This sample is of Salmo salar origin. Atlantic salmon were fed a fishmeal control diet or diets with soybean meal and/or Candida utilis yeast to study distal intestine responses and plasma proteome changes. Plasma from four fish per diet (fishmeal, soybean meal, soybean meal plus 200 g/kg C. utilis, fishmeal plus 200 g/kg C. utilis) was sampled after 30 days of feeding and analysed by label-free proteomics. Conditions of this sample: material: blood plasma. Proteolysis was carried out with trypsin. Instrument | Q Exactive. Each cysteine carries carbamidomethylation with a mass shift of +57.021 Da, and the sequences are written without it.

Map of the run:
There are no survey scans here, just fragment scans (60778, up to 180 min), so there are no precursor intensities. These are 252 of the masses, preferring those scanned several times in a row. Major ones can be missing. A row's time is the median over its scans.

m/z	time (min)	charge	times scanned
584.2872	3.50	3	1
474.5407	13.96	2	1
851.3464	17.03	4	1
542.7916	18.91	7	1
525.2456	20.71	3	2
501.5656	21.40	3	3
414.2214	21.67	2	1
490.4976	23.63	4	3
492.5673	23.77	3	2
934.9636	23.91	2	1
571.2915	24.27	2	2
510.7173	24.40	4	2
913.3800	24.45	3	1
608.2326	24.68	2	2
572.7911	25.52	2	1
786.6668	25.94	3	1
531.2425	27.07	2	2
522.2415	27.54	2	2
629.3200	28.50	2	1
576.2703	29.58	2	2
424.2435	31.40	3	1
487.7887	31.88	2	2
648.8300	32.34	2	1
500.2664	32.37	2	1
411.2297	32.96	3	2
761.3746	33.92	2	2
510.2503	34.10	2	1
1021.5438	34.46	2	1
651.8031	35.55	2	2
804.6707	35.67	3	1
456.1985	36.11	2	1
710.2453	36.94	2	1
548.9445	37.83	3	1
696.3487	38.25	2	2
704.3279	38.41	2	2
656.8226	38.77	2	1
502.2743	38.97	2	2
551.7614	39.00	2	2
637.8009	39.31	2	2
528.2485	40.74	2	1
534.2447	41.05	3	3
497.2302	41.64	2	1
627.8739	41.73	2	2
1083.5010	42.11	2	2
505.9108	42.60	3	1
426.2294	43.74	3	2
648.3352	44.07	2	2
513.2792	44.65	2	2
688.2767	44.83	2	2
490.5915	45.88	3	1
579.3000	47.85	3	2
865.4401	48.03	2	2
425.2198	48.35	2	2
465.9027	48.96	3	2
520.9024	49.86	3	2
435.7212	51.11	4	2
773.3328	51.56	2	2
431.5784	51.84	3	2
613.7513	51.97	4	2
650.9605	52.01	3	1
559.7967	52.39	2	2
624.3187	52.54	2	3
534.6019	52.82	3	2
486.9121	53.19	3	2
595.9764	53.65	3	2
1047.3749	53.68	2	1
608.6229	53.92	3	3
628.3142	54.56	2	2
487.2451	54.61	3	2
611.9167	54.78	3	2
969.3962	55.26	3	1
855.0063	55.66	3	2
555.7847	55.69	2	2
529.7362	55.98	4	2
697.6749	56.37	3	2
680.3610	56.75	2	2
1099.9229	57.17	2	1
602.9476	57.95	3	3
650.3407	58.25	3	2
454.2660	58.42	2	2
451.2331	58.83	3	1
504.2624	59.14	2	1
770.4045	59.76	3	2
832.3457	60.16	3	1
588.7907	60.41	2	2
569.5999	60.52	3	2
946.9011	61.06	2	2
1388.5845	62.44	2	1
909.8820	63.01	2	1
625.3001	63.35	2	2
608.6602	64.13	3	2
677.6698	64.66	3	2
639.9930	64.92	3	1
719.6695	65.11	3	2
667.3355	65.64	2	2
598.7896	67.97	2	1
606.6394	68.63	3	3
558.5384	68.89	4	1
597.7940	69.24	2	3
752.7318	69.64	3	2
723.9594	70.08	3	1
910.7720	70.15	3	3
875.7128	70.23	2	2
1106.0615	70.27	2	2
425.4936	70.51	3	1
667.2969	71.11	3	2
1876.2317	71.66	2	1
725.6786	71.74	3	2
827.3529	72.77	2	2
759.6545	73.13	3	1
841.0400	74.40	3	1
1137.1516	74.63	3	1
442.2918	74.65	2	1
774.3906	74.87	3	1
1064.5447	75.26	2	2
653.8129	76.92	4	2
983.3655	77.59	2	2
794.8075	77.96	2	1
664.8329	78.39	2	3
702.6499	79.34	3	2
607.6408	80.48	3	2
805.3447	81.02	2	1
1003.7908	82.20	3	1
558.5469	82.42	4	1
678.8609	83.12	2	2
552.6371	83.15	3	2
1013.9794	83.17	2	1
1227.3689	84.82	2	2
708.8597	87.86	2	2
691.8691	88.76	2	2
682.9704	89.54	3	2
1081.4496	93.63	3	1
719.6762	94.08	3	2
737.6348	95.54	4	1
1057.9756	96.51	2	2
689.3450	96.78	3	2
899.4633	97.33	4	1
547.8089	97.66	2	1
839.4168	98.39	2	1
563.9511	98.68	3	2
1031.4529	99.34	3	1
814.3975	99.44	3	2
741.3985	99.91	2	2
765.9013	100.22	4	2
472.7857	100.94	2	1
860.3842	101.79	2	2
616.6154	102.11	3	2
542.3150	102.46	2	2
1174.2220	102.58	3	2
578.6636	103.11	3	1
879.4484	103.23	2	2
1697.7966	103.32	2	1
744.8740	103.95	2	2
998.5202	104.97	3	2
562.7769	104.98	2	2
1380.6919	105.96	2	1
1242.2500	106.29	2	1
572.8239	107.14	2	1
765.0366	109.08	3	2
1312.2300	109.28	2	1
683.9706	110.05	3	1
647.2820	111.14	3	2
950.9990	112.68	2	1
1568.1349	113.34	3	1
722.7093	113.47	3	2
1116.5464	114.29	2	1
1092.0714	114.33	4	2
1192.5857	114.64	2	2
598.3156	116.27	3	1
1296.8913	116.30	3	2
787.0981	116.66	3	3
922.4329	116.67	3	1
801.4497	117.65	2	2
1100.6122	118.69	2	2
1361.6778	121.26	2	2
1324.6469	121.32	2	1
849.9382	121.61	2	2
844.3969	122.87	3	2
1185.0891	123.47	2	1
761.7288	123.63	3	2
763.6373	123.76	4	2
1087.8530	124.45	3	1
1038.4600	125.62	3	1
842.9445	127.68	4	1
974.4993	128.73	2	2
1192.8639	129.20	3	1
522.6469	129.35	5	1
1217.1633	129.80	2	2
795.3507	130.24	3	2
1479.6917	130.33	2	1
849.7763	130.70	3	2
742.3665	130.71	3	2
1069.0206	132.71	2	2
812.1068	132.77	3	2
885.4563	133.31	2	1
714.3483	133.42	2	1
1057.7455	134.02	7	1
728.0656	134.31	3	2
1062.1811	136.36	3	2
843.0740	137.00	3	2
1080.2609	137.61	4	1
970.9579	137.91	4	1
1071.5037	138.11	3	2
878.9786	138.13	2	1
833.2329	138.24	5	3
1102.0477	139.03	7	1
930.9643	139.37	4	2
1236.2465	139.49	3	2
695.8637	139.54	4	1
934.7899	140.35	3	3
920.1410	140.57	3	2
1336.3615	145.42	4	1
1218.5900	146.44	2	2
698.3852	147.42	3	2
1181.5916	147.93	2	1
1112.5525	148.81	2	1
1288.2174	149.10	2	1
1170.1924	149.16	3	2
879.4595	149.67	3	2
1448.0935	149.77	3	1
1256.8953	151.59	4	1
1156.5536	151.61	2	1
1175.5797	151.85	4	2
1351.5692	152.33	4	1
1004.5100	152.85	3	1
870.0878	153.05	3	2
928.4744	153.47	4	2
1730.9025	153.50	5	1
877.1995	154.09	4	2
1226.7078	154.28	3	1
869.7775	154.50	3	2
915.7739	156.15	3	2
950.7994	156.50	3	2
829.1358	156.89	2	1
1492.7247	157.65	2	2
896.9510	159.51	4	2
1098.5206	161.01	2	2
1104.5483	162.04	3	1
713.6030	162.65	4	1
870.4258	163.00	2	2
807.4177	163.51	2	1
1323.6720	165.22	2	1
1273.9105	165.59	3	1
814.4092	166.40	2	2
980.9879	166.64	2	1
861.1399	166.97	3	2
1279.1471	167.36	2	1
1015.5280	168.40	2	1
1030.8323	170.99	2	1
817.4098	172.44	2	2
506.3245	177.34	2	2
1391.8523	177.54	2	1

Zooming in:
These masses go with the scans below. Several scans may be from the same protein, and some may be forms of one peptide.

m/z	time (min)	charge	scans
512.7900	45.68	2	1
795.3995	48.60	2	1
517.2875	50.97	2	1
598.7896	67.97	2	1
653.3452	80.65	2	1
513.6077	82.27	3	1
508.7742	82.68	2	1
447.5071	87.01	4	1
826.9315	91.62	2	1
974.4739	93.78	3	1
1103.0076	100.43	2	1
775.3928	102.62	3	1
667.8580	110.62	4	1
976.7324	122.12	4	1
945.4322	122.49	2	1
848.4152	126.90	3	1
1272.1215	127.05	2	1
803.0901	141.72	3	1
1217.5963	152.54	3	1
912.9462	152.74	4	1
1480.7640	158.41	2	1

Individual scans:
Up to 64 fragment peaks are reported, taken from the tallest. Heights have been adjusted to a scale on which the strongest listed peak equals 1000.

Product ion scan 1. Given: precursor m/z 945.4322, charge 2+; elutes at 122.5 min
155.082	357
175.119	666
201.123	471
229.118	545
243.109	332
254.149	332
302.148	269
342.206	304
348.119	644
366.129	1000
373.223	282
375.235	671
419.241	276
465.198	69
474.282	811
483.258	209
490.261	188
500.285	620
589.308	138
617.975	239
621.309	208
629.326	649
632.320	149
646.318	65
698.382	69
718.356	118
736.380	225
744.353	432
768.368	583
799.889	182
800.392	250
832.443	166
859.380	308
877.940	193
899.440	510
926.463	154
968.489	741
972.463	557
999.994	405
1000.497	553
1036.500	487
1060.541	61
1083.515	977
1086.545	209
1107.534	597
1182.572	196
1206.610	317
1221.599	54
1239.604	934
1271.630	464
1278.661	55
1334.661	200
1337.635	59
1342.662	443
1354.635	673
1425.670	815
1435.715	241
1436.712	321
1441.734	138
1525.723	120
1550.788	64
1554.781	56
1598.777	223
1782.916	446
Interpretation: YSDVADGVDSIFMDSLR [99%]
Peaks accounted for:
y1 +R	175.119
y3 +SL	375.235
y4 +D	490.261
y5 +M	621.309
y6 +F	768.368
y8 +SI	968.489
y9 +D	1083.515
y11 +GV	1239.604
y12 +D	1354.635
y13 +A	1425.670
b3 +YSD	366.129
b4 +V	465.198
y11-H2O	1221.599
b3-H2O	348.119

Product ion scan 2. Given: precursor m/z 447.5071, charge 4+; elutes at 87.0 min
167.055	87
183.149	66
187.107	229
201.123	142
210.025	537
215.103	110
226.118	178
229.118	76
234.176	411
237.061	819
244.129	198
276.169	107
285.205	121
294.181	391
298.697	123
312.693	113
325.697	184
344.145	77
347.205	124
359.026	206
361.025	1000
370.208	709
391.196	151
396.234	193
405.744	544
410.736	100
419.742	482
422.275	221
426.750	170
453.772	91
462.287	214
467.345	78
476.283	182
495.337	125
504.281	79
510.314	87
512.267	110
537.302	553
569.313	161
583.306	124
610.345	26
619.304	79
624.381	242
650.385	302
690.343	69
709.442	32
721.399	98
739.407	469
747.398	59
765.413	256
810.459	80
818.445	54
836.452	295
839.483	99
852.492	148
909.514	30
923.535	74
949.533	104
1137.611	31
Interpretation: RKPLEDVLADLDKFK [99%]
Peaks accounted for:
y2 +FK	294.181
y3 +K	422.275
y4 +D	537.302
y5 +L	650.385
y5²⁺	325.697
y6 +D	765.413
y7 +A	836.452
y8 +L	949.533
b2 +RK	285.205
b4 +PL	495.337
b5 +E	624.381
b5²⁺	312.693
b6 +D	739.407
b6²⁺	370.208
b7²⁺ +V	419.742
b8²⁺ +L	476.283
b10²⁺ +AD	569.313
y2-H2O	276.169
y6-H2O	747.398
y7-H2O	818.445
b6-H2O	721.399
b7-H2O²⁺	410.736
a4	467.345
DV-CO internal	187.107
DL-CO internal	201.123
DV internal	215.103
DL internal	229.118
DK internal	244.129
EDV internal	344.145
DKF internal	391.196
LDKF internal	504.281

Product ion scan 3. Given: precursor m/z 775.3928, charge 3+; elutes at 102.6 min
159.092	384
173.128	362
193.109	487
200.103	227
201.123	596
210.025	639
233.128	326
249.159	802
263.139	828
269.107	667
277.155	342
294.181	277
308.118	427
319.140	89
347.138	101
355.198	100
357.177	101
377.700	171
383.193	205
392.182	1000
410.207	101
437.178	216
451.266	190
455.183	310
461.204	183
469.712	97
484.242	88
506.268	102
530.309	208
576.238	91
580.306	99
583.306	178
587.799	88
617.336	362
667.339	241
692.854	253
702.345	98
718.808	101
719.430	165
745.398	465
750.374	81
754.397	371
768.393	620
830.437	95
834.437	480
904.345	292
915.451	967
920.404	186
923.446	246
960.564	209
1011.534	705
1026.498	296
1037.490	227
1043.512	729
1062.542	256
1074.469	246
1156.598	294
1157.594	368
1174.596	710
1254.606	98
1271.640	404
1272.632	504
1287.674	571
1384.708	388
Interpretation: HMWPGDLTVIYGSLHNLNTR [90%]
Peaks accounted for:
y5	617.336
y6 +H	754.397
y6²⁺	377.700
y9 +GSL	1011.534
y9²⁺	506.268
y10 +Y	1174.596
y10²⁺	587.799
y11 +I	1287.674
b2 +HM	269.107
b3 +W	455.183
b8²⁺	469.712
b9 +V	1037.490
y10-H2O	1156.598
b3-H2O	437.178
b8-H2O	920.404
PGDL internal	383.193
PGDLT internal	484.242
PGDLTV internal	583.306
W immonium	159.092
y10-H2O isotope	1157.594

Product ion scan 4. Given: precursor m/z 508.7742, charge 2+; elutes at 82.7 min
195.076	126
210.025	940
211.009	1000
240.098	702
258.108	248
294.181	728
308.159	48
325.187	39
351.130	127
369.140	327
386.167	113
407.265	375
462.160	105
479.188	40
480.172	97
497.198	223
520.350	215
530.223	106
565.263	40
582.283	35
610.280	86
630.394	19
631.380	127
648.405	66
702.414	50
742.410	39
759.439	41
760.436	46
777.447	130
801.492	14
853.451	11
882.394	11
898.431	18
Interpretation: (pyro)-QQEQILFK [99%]
Peaks accounted for:
y2 +FK	294.181
y3 +L	407.265
y4 +I	520.350
y5 +Q	648.405
y6 +E	777.447
b2 +(pyro)-QQ	240.098
b3 +E	369.140
b4 +Q	497.198
b5 +I	610.280
y5-NH3	631.380
y6-H2O	759.439
b3-H2O	351.130
b4-H2O	479.188
b4-NH3	480.172
a5	582.283
QE internal	258.108
QEQ internal	386.167

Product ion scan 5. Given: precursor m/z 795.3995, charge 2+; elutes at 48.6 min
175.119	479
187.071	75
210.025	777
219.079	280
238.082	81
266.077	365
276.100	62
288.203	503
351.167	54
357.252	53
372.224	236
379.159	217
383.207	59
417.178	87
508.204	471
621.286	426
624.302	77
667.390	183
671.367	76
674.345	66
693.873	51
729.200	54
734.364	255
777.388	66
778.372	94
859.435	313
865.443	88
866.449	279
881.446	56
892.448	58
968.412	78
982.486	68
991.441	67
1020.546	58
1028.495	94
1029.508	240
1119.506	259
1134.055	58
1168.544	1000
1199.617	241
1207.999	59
Interpretation: no confident match

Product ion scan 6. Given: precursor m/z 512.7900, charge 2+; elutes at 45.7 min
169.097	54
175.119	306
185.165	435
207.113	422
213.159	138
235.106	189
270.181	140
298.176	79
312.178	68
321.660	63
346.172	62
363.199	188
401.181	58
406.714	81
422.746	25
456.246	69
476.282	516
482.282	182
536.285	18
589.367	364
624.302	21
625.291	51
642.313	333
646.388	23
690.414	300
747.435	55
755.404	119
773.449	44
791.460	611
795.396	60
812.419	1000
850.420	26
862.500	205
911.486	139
Interpretation: IVGLCGLHR [99%]
Peaks accounted for:
y1 +R	175.119
y2 +H	312.178
y4 +GL	482.282
y5 +C	642.313
y5²⁺	321.660
y6 +L	755.404
y7 +G	812.419
y7²⁺	406.714
y8 +V	911.486
y8²⁺	456.246
b2 +IV	213.159
b3 +G	270.181
y5-NH3	625.291
y7-NH3	795.396
a2	185.165

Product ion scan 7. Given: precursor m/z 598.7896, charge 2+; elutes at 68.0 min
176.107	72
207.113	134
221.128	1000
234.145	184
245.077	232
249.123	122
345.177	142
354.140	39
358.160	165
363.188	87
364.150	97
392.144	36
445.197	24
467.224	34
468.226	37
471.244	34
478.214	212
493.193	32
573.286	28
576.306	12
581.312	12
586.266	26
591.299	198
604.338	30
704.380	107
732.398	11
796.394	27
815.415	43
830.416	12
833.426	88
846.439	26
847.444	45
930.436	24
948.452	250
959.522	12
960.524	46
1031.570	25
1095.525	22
Interpretation: TFDEIIDESK [99%]
Peaks accounted for:
y2 +SK	234.145
y3 +E	363.188
y4 +D	478.214
y5 +I	591.299
y6 +I	704.380
y7 +E	833.426
y8 +D	948.452
y9 +F	1095.525
b2 +TF	249.123
b3 +D	364.150
b4 +E	493.193
y3-H2O	345.177
y5-H2O	573.286
y7-H2O	815.415
y8-H2O	930.436
a2	221.128
DE internal	245.077
DEI internal	358.160
FDE internal	392.144
DEII internal	471.244

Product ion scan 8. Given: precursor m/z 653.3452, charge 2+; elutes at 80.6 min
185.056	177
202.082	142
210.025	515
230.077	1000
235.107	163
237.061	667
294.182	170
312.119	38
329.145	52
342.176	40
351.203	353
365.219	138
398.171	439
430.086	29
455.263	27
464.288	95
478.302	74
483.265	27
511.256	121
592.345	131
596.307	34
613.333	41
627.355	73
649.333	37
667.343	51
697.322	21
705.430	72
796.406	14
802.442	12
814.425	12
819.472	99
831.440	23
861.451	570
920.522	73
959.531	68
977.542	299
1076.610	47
Interpretation: DNVGTNLNLAFK [99%]
Peaks accounted for:
y2 +FK	294.182
y3 +A	365.219
y4 +L	478.302
y5 +N	592.345
y6 +L	705.430
y7 +N	819.472
y8 +T	920.522
y9 +G	977.542
y10 +V	1076.610
b2 +DN	230.077
b3 +V	329.145
y7-NH3	802.442
y9-H2O	959.531
b3-NH3	312.119
b7-NH3	697.322
a2	202.082
NLN internal	342.176
NLNL internal	455.263

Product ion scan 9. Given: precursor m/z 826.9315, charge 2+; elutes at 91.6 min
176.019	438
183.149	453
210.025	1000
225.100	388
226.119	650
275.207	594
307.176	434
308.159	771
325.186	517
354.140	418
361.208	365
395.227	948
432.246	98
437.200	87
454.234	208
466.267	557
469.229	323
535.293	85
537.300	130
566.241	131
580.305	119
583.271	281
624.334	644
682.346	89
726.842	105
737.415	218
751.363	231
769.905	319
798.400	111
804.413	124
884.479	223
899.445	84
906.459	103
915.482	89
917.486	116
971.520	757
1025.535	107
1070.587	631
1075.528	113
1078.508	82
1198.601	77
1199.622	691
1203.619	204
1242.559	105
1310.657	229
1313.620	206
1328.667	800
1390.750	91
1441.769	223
Interpretation: NPLEEVSFISFDKK [99%]
Peaks accounted for:
y2 +KK	275.207
y4 +FD	537.300
y5 +S	624.334
y6 +I	737.415
y7 +F	884.479
y8 +S	971.520
y9 +V	1070.587
y10 +E	1199.622
y11 +E	1328.667
y12 +L	1441.769
y13²⁺ +P	769.905
b3 +NPL	325.186
b4 +E	454.234
b5 +E	583.271
b6 +V	682.346
y11-H2O	1310.657
b3-H2O	307.176
b3-NH3	308.159
b4-NH3	437.200
b5-NH3	566.241
b7-H2O	751.363
PLEE internal	469.229

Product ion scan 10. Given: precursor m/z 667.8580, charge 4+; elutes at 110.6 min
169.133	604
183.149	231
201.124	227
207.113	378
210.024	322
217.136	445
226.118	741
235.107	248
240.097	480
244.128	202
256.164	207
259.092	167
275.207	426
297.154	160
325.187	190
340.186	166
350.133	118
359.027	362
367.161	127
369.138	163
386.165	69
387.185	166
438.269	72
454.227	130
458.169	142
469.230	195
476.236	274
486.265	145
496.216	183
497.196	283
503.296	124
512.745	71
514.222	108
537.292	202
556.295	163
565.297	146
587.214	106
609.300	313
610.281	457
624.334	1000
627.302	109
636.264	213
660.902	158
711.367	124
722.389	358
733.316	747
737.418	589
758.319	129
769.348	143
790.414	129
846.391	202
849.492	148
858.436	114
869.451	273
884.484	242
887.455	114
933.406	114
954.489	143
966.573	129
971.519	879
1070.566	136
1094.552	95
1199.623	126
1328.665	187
Interpretation: QQEQILFKNPLEEVSFISFDKK at M+1 [98%]
Peaks accounted for:
y2 +KK	275.207
y4 +FD	537.292
y5 +S	624.334
y6 +I	737.418
y7 +F	884.484
y8 +S	971.519
y8²⁺	486.265
y9 +V	1070.566
y10 +E	1199.623
y11 +E	1328.665
b3 +QQE	386.165
b4 +Q	514.222
b5 +I	627.302
b7 +LF	887.455
b9²⁺ +KN	565.297
y8-NH3	954.489
b2-NH3	240.097
b3-NH3	369.138
b4-H2O	496.216
b4-NH3	497.196
b5-H2O	609.300
b5-NH3	610.281
b6-H2O	722.389
b7-H2O	869.451
b9-H2O²⁺	556.295
b13-H2O²⁺	790.414
IS internal	201.124
SF-CO internal	207.113
SF internal	235.107
DK internal	244.128
EE internal	259.092
NPL internal	325.187
PLE internal	340.186
SFD internal	350.133
NPLE internal	454.227
PLEE internal	469.230
LFKN internal	503.296

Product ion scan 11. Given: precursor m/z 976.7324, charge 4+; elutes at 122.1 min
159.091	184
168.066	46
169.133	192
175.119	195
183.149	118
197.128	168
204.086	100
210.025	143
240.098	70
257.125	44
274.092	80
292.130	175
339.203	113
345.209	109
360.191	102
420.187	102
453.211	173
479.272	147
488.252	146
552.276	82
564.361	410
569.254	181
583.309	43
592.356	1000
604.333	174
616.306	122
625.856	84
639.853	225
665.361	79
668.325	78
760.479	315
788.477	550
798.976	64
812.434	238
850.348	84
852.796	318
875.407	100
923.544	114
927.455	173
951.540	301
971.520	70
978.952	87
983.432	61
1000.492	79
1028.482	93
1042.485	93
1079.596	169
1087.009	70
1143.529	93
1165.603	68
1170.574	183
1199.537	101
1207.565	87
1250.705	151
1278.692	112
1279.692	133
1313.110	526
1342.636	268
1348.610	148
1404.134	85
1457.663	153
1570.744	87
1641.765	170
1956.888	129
Interpretation: RAPPGIPVYQQAPLQDDVWEALDGDKDDFLVYDR at M+2 [75%]; or RAPPGIPVYQQAPLQ(deam)DDVWEALDGDKDDFLVYDR at M+1 [25%]
Fragments explained for the first candidate:
y1 +R	175.119
y3 +YD	453.211
y4 +V	552.276
y5 +L	665.361
y6 +F	812.434
y7 +D	927.455
y8 +D	1042.485
y9 +K	1170.574
y11 +GD	1342.636
y12 +D	1457.663
y13 +L	1570.744
y14 +A	1641.765
y16 +WE	1956.888
y16²⁺	978.952
y17²⁺ +V	1028.482
y19²⁺ +DD	1143.529
y22³⁺ +PLQ	875.407
b5	479.272
b6 +I	592.356
b7²⁺ +P	345.209
b8 +V	788.477
b9 +Y	951.540
b10 +Q	1079.596
b11²⁺ +Q	604.333
b12 +A	1278.692
b12²⁺	639.853
a6	564.361
a8	760.479
a9	923.544
a12	1250.705
PV-CO internal	169.133
PV internal	197.128
QQ internal	257.125
YQ internal	292.130
PLQ internal	339.203
PVY internal	360.191
YQQ internal	420.187
PVYQ internal	488.252
PLQDD internal	569.254
PVYQQ internal	616.306
PLQDDV internal	668.325
W immonium	159.091
b12 isotope	1279.692

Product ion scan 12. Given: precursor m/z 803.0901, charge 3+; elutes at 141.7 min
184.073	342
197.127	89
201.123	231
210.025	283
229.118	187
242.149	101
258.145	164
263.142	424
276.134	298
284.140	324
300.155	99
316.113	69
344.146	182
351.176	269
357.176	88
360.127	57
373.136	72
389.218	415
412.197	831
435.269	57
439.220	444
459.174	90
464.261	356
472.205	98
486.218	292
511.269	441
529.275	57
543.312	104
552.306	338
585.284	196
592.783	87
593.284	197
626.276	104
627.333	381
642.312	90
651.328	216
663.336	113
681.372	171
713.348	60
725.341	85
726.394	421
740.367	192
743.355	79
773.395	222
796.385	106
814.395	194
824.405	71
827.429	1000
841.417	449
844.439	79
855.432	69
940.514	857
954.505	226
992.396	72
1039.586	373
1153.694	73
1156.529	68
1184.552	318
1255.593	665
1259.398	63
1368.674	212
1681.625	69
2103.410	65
Interpretation: VNHLYVDIDDALVIFQLYEK [99%]
Peaks accounted for:
y3 +YEK	439.220
y4 +L	552.306
y6 +FQ	827.429
y7 +I	940.514
y8 +V	1039.586
b3 +VNH	351.176
b4 +L	464.261
b5 +Y	627.333
b6 +V	726.394
b7 +D	841.417
b8 +I	954.505
b10 +DD	1184.552
b10²⁺	592.783
b11 +A	1255.593
b12 +L	1368.674
y2-H2O	258.145
y5-NH3	663.336
b7-NH3	824.405
b15-H2O²⁺	855.432
DI-CO internal	201.123
DI internal	229.118
QL internal	242.149
YV internal	263.142
FQ internal	276.134
DAL internal	300.155
DID internal	344.146
IFQ internal	389.218
DIDD internal	459.174

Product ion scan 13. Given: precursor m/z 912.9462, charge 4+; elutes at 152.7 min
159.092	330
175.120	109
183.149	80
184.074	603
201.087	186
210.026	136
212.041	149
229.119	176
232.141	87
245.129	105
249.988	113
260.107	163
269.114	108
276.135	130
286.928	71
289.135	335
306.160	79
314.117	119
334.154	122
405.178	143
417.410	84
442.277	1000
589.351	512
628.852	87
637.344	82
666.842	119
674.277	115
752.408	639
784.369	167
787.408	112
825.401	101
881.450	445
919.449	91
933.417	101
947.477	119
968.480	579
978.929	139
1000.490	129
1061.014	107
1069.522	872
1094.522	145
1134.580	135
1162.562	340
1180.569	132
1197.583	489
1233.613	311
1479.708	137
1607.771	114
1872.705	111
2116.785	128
Interpretation: WFNGGSRPFIFQEVIDMGGEAIQTSEYFPLGR [90%]
Peaks accounted for:
y1 +R	175.120
y2 +G	232.141
y4 +PL	442.277
y5 +F	589.351
y6 +Y	752.408
y7 +E	881.450
y8 +S	968.480
y9 +T	1069.522
y10 +Q	1197.583
b2 +WF	334.154
b10	1162.562
b16²⁺	947.477
y10-NH3	1180.569
y15-NH3	1607.771
b19-H2O²⁺	1061.014
a2	306.160
a10	1134.580
EA internal	201.087
EV internal	229.119
PF internal	245.129
FQ internal	276.135
FQE internal	405.178
W immonium	159.092

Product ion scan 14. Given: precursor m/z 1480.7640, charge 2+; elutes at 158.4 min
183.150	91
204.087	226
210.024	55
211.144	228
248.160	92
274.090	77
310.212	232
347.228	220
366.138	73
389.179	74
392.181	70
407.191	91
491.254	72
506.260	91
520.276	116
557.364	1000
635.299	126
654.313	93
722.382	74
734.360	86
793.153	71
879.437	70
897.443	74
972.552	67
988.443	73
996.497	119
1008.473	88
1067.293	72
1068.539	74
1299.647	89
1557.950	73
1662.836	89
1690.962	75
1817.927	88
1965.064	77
Interpretation: DKYLDVYVFGVGSEIFDEDIVPLVTK [90%]
Peaks accounted for:
y2 +TK	248.160
y3 +V	347.228
y5 +PL	557.364
y17	1817.927
b3 +DKY	407.191
b4 +L	520.276
b5 +D	635.299
b6 +V	734.360
b7 +Y	897.443
b8 +V	996.497
b11 +FGV	1299.647
b3-H2O	389.179
b7-H2O	879.437
PL-CO internal	183.150
PL internal	211.144
IVP internal	310.212
YLD internal	392.181

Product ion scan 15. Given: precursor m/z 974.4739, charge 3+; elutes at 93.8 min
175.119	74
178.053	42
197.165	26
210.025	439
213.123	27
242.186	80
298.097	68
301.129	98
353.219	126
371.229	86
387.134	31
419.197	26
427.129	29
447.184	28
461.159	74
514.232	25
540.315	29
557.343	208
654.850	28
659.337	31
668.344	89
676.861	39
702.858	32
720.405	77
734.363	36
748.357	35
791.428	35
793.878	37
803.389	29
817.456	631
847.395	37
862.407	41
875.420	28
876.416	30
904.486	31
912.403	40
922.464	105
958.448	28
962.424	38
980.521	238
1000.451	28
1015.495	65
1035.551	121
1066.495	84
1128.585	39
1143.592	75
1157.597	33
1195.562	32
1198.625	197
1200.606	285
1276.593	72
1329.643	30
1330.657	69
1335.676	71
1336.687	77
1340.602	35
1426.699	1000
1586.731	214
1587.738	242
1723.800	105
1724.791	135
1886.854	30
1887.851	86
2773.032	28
Interpretation: KLEYGSIMIYHCPEGYYPYPALTR [98%]
Peaks accounted for:
y1 +R	175.119
y5	557.343
y6 +Y	720.405
y7 +P	817.456
y8 +Y	980.521
y9 +Y	1143.592
y10 +G	1200.606
y11 +E	1329.643
y12 +P	1426.699
y13 +C	1586.731
y13²⁺	793.878
y14 +H	1723.800
y14²⁺	862.407
y15 +Y	1886.854
y22²⁺	1340.602
b2 +KL	242.186
b3 +E	371.229
b7	791.428
b8 +M	922.464
b9 +I	1035.551
b10 +Y	1198.625
b11 +H	1335.676
b11²⁺	668.344
b12²⁺ +C	748.357
y5-NH3	540.315
b3-H2O	353.219
b11-H2O²⁺	659.337
HC internal	298.097
YH internal	301.129
CPE internal	387.134
PEGY internal	447.184
YHC internal	461.159
b11 isotope	1336.687
y13 isotope	1587.738
y14 isotope	1724.791

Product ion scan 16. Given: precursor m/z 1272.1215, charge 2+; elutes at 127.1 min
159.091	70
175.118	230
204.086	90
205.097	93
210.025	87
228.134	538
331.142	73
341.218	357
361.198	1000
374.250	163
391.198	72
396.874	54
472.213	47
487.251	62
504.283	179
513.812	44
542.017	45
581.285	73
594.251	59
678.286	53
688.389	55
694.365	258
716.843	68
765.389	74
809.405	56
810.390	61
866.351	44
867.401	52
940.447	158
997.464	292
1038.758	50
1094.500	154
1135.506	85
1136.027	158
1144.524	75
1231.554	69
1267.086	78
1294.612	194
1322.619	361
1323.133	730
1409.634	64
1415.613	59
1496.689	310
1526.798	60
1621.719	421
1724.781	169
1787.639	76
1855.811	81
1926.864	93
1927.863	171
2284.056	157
Interpretation: LNIYIAMDISDSIAEEEFDKAR [99%]
Peaks accounted for:
y1 +R	175.118
y3 +KA	374.250
y6 +EFD	765.389
y9 +AEE	1094.500
y11 +SI	1294.612
y12 +D	1409.634
y13 +S	1496.689
y15 +DI	1724.781
y16 +M	1855.811
y17 +A	1926.864
b2 +LN	228.134
b3 +I	341.218
b4 +Y	504.283
b6 +IA	688.389
b4-NH3	487.251
NIY internal	391.198
y17 isotope	1927.863

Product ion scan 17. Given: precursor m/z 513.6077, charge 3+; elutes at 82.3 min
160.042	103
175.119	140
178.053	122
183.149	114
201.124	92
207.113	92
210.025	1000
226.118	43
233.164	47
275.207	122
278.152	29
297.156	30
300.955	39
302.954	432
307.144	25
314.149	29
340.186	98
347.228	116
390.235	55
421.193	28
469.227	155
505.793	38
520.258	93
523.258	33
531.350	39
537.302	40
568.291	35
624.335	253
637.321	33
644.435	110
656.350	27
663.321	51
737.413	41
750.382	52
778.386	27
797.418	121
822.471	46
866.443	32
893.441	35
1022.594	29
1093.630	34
Relative to scan 9, the neutral mass is about 114.05 Da lighter. Recurring here: that scan's y2, y4, y5 and y6. Moved by the same mass: scan 9's b4 to 340.186 (b3 here), b5 to 469.227 (b4 here), b6 to 568.291 (b5 here).
Interpretation: PLEEVSFISFDKK [99%]
Peaks accounted for:
y2 +KK	275.207
y3 +D	390.235
y4 +F	537.302
y5 +S	624.335
y6 +I	737.413
b3 +PLE	340.186
b4 +E	469.227
b5 +V	568.291
b6-H2O	637.321
a2	183.149

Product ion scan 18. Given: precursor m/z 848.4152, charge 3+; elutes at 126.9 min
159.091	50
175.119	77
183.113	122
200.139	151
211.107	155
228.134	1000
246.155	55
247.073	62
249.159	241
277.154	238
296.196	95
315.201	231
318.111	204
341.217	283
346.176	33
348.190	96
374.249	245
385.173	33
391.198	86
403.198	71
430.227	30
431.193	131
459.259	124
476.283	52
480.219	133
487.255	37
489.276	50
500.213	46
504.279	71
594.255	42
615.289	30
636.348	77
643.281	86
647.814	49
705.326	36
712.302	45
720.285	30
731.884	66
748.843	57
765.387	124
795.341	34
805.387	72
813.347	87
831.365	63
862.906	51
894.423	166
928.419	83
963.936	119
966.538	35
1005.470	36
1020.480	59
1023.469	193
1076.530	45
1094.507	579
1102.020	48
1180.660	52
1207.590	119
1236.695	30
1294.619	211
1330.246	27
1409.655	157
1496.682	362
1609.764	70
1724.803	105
The same neutral mass as scan 16, at another charge and at about the same time. The peaks in common include that scan's y1, y3, y6, y9, y11, y12, y13 and y15.
Interpretation: LNIYIAMDISDSIAEEEFDKAR [99%]
Peaks accounted for:
y1 +R	175.119
y2 +A	246.155
y3 +K	374.249
y4 +D	489.276
y5 +F	636.348
y6 +E	765.387
y7 +E	894.423
y8 +E	1023.469
y9 +A	1094.507
y10 +I	1207.590
y11 +S	1294.619
y11²⁺	647.814
y12 +D	1409.655
y12²⁺	705.326
y13 +S	1496.682
y13²⁺	748.843
y14 +I	1609.764
y14²⁺	805.387
y15 +D	1724.803
y15²⁺	862.906
y16²⁺ +M	928.419
y17²⁺ +A	963.936
y18²⁺ +I	1020.480
y19²⁺ +Y	1102.020
b2 +LN	228.134
b3 +I	341.217
b4 +Y	504.279
b2-NH3	211.107
b4-NH3	487.255
a2	200.139
a4	476.283
MD internal	247.073
IY-CO internal	249.159
IY internal	277.154
AMD internal	318.111
YIA internal	348.190
NIY internal	391.198
IAMD internal	431.193

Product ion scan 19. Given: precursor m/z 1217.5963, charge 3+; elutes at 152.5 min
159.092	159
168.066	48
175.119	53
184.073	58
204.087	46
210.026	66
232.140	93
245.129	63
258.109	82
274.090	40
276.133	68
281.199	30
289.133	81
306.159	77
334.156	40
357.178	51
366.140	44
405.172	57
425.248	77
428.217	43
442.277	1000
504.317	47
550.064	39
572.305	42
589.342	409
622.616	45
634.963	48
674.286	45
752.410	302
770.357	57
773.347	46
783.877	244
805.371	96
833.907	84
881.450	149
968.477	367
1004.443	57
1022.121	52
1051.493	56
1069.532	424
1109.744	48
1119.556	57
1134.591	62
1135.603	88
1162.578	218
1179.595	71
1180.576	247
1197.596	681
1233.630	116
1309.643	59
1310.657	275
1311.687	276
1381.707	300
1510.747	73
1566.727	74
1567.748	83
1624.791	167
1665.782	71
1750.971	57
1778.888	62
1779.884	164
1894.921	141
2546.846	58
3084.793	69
Interpretation: WFNGGSRPFIFQEVIDMGGEAIQTSEYFPLGR at M+2 [99%]
Peaks accounted for:
y1 +R	175.119
y2 +G	232.140
y4 +PL	442.277
y5 +F	589.342
y6 +Y	752.410
y7 +E	881.450
y8 +S	968.477
y9 +T	1069.532
y10 +Q	1197.596
y11 +I	1310.657
y12 +A	1381.707
y13 +E	1510.747
y14 +G	1567.748
y15 +G	1624.791
b2 +WF	334.156
b7	805.371
b10 +PFI	1162.578
b11 +F	1309.643
b13 +QE	1566.727
b13²⁺	783.877
b15 +VI	1778.888
y4-NH3	425.248
y10-H2O	1179.595
y10-NH3	1180.576
a2	306.159
PF internal	245.129
QE internal	258.109
FQ internal	276.133
QEV internal	357.178
W immonium	159.092
b15 isotope	1779.884

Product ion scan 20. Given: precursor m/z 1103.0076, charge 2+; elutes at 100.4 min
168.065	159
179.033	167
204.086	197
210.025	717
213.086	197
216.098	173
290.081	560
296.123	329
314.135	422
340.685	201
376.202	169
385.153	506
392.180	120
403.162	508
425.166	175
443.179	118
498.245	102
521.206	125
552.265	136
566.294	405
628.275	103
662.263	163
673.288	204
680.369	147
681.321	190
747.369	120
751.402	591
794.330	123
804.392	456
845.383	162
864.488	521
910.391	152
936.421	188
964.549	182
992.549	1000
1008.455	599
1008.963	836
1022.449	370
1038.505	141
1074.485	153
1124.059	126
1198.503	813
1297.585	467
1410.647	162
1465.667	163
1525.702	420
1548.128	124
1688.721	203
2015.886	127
Interpretation: unassigned

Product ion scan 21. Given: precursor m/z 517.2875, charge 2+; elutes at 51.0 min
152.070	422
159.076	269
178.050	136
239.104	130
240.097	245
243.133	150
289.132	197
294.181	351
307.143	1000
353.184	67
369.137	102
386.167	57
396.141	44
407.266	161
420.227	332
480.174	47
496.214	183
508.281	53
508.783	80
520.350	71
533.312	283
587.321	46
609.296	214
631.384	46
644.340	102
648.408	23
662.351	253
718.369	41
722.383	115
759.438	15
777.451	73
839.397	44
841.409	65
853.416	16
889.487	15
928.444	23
Relative to scan 4, the neutral mass is about 17.03 Da heavier. Recurring here: scan 4's y2, y3, y4, y5 and y6. Moved by the same mass: scan 4's b3 to 386.167.
Interpretation: QQEQILFK [99%]
Peaks accounted for:
y2 +FK	294.181
y3 +L	407.266
y4 +I	520.350
y5 +Q	648.408
y6 +E	777.451
b3 +QQE	386.167
y5-NH3	631.384
y6-H2O	759.438
b2-NH3	240.097
b3-NH3	369.137
b4-H2O	496.214
b5-H2O	609.296
b6-H2O	722.383
parent-H2O²⁺	508.281

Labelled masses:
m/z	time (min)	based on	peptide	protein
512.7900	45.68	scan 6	IVGLCGLHR	C3/C5 convertase (A0A1S3L2E5)
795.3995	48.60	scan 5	unknown	-
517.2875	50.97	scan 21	QQEQILFK	C3/C5 convertase (A0A1S3L2E5)
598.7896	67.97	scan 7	TFDEIIDESK	C3/C5 convertase (A0A1S3L2E5)
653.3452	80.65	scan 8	DNVGTNLNLAFK	C3/C5 convertase (A0A1S3L2E5)
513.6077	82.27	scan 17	PLEEVSFISFDKK	C3/C5 convertase (A0A1S3L2E5)
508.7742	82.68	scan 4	(pyro)-QQEQILFK	C3/C5 convertase (A0A1S3L2E5)
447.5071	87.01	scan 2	RKPLEDVLADLDKFK	C3/C5 convertase (A0A1S3L2E5)
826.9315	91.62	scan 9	NPLEEVSFISFDKK	C3/C5 convertase (A0A1S3L2E5)
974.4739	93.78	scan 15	KLEYGSIMIYHCPEGYYPYPALTR	C3/C5 convertase (A0A1S3L2E5)
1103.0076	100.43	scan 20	unknown	-
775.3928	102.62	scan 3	HMWPGDLTVIYGSLHNLNTR	Alpha-amylase (A0ABM3EGJ1)
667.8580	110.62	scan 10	QQEQILFKNPLEEVSFISFDKK at M+1	C3/C5 convertase (A0A1S3L2E5)
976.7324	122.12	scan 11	RAPPGIPVYQQAPLQDDVWEALDGDKDDFLVYDR at M+2 (uncertain)	selenop2
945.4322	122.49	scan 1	YSDVADGVDSIFMDSLR	Clusterin (A0A1S3S8J7)
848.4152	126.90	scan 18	LNIYIAMDISDSIAEEEFDKAR	C3/C5 convertase (A0A1S3L2E5)
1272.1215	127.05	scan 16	LNIYIAMDISDSIAEEEFDKAR	C3/C5 convertase (A0A1S3L2E5)
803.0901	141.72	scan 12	VNHLYVDIDDALVIFQLYEK	Plastin-2 (A0A1S3NZ03)
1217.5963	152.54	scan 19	WFNGGSRPFIFQEVIDMGGEAIQTSEYFPLGR at M+2	Alpha-amylase (A0ABM3EGJ1)
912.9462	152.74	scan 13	WFNGGSRPFIFQEVIDMGGEAIQTSEYFPLGR	Alpha-amylase (A0ABM3EGJ1)
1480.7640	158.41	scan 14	DKYLDVYVFGVGSEIFDEDIVPLVTK	C3/C5 convertase (A0A1S3L2E5)

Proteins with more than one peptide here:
- Scans 2, 4, 6, 7, 8, 9, 10, 14, 15, 16, 17, 18 and 21: 11 peptides of C3/C5 convertase (LOC106563698, A0A1S3L2E5). These scans cover residues 47-70, 261-282, 324-338, 343-354, 412-437, 456-474 and 613-634 of its 773 residues.
- Scans 3, 13 and 19: 2 peptides of Alpha-amylase (LOC100136478, A0ABM3EGJ1). These scans cover residues 217-268 of its 506 residues.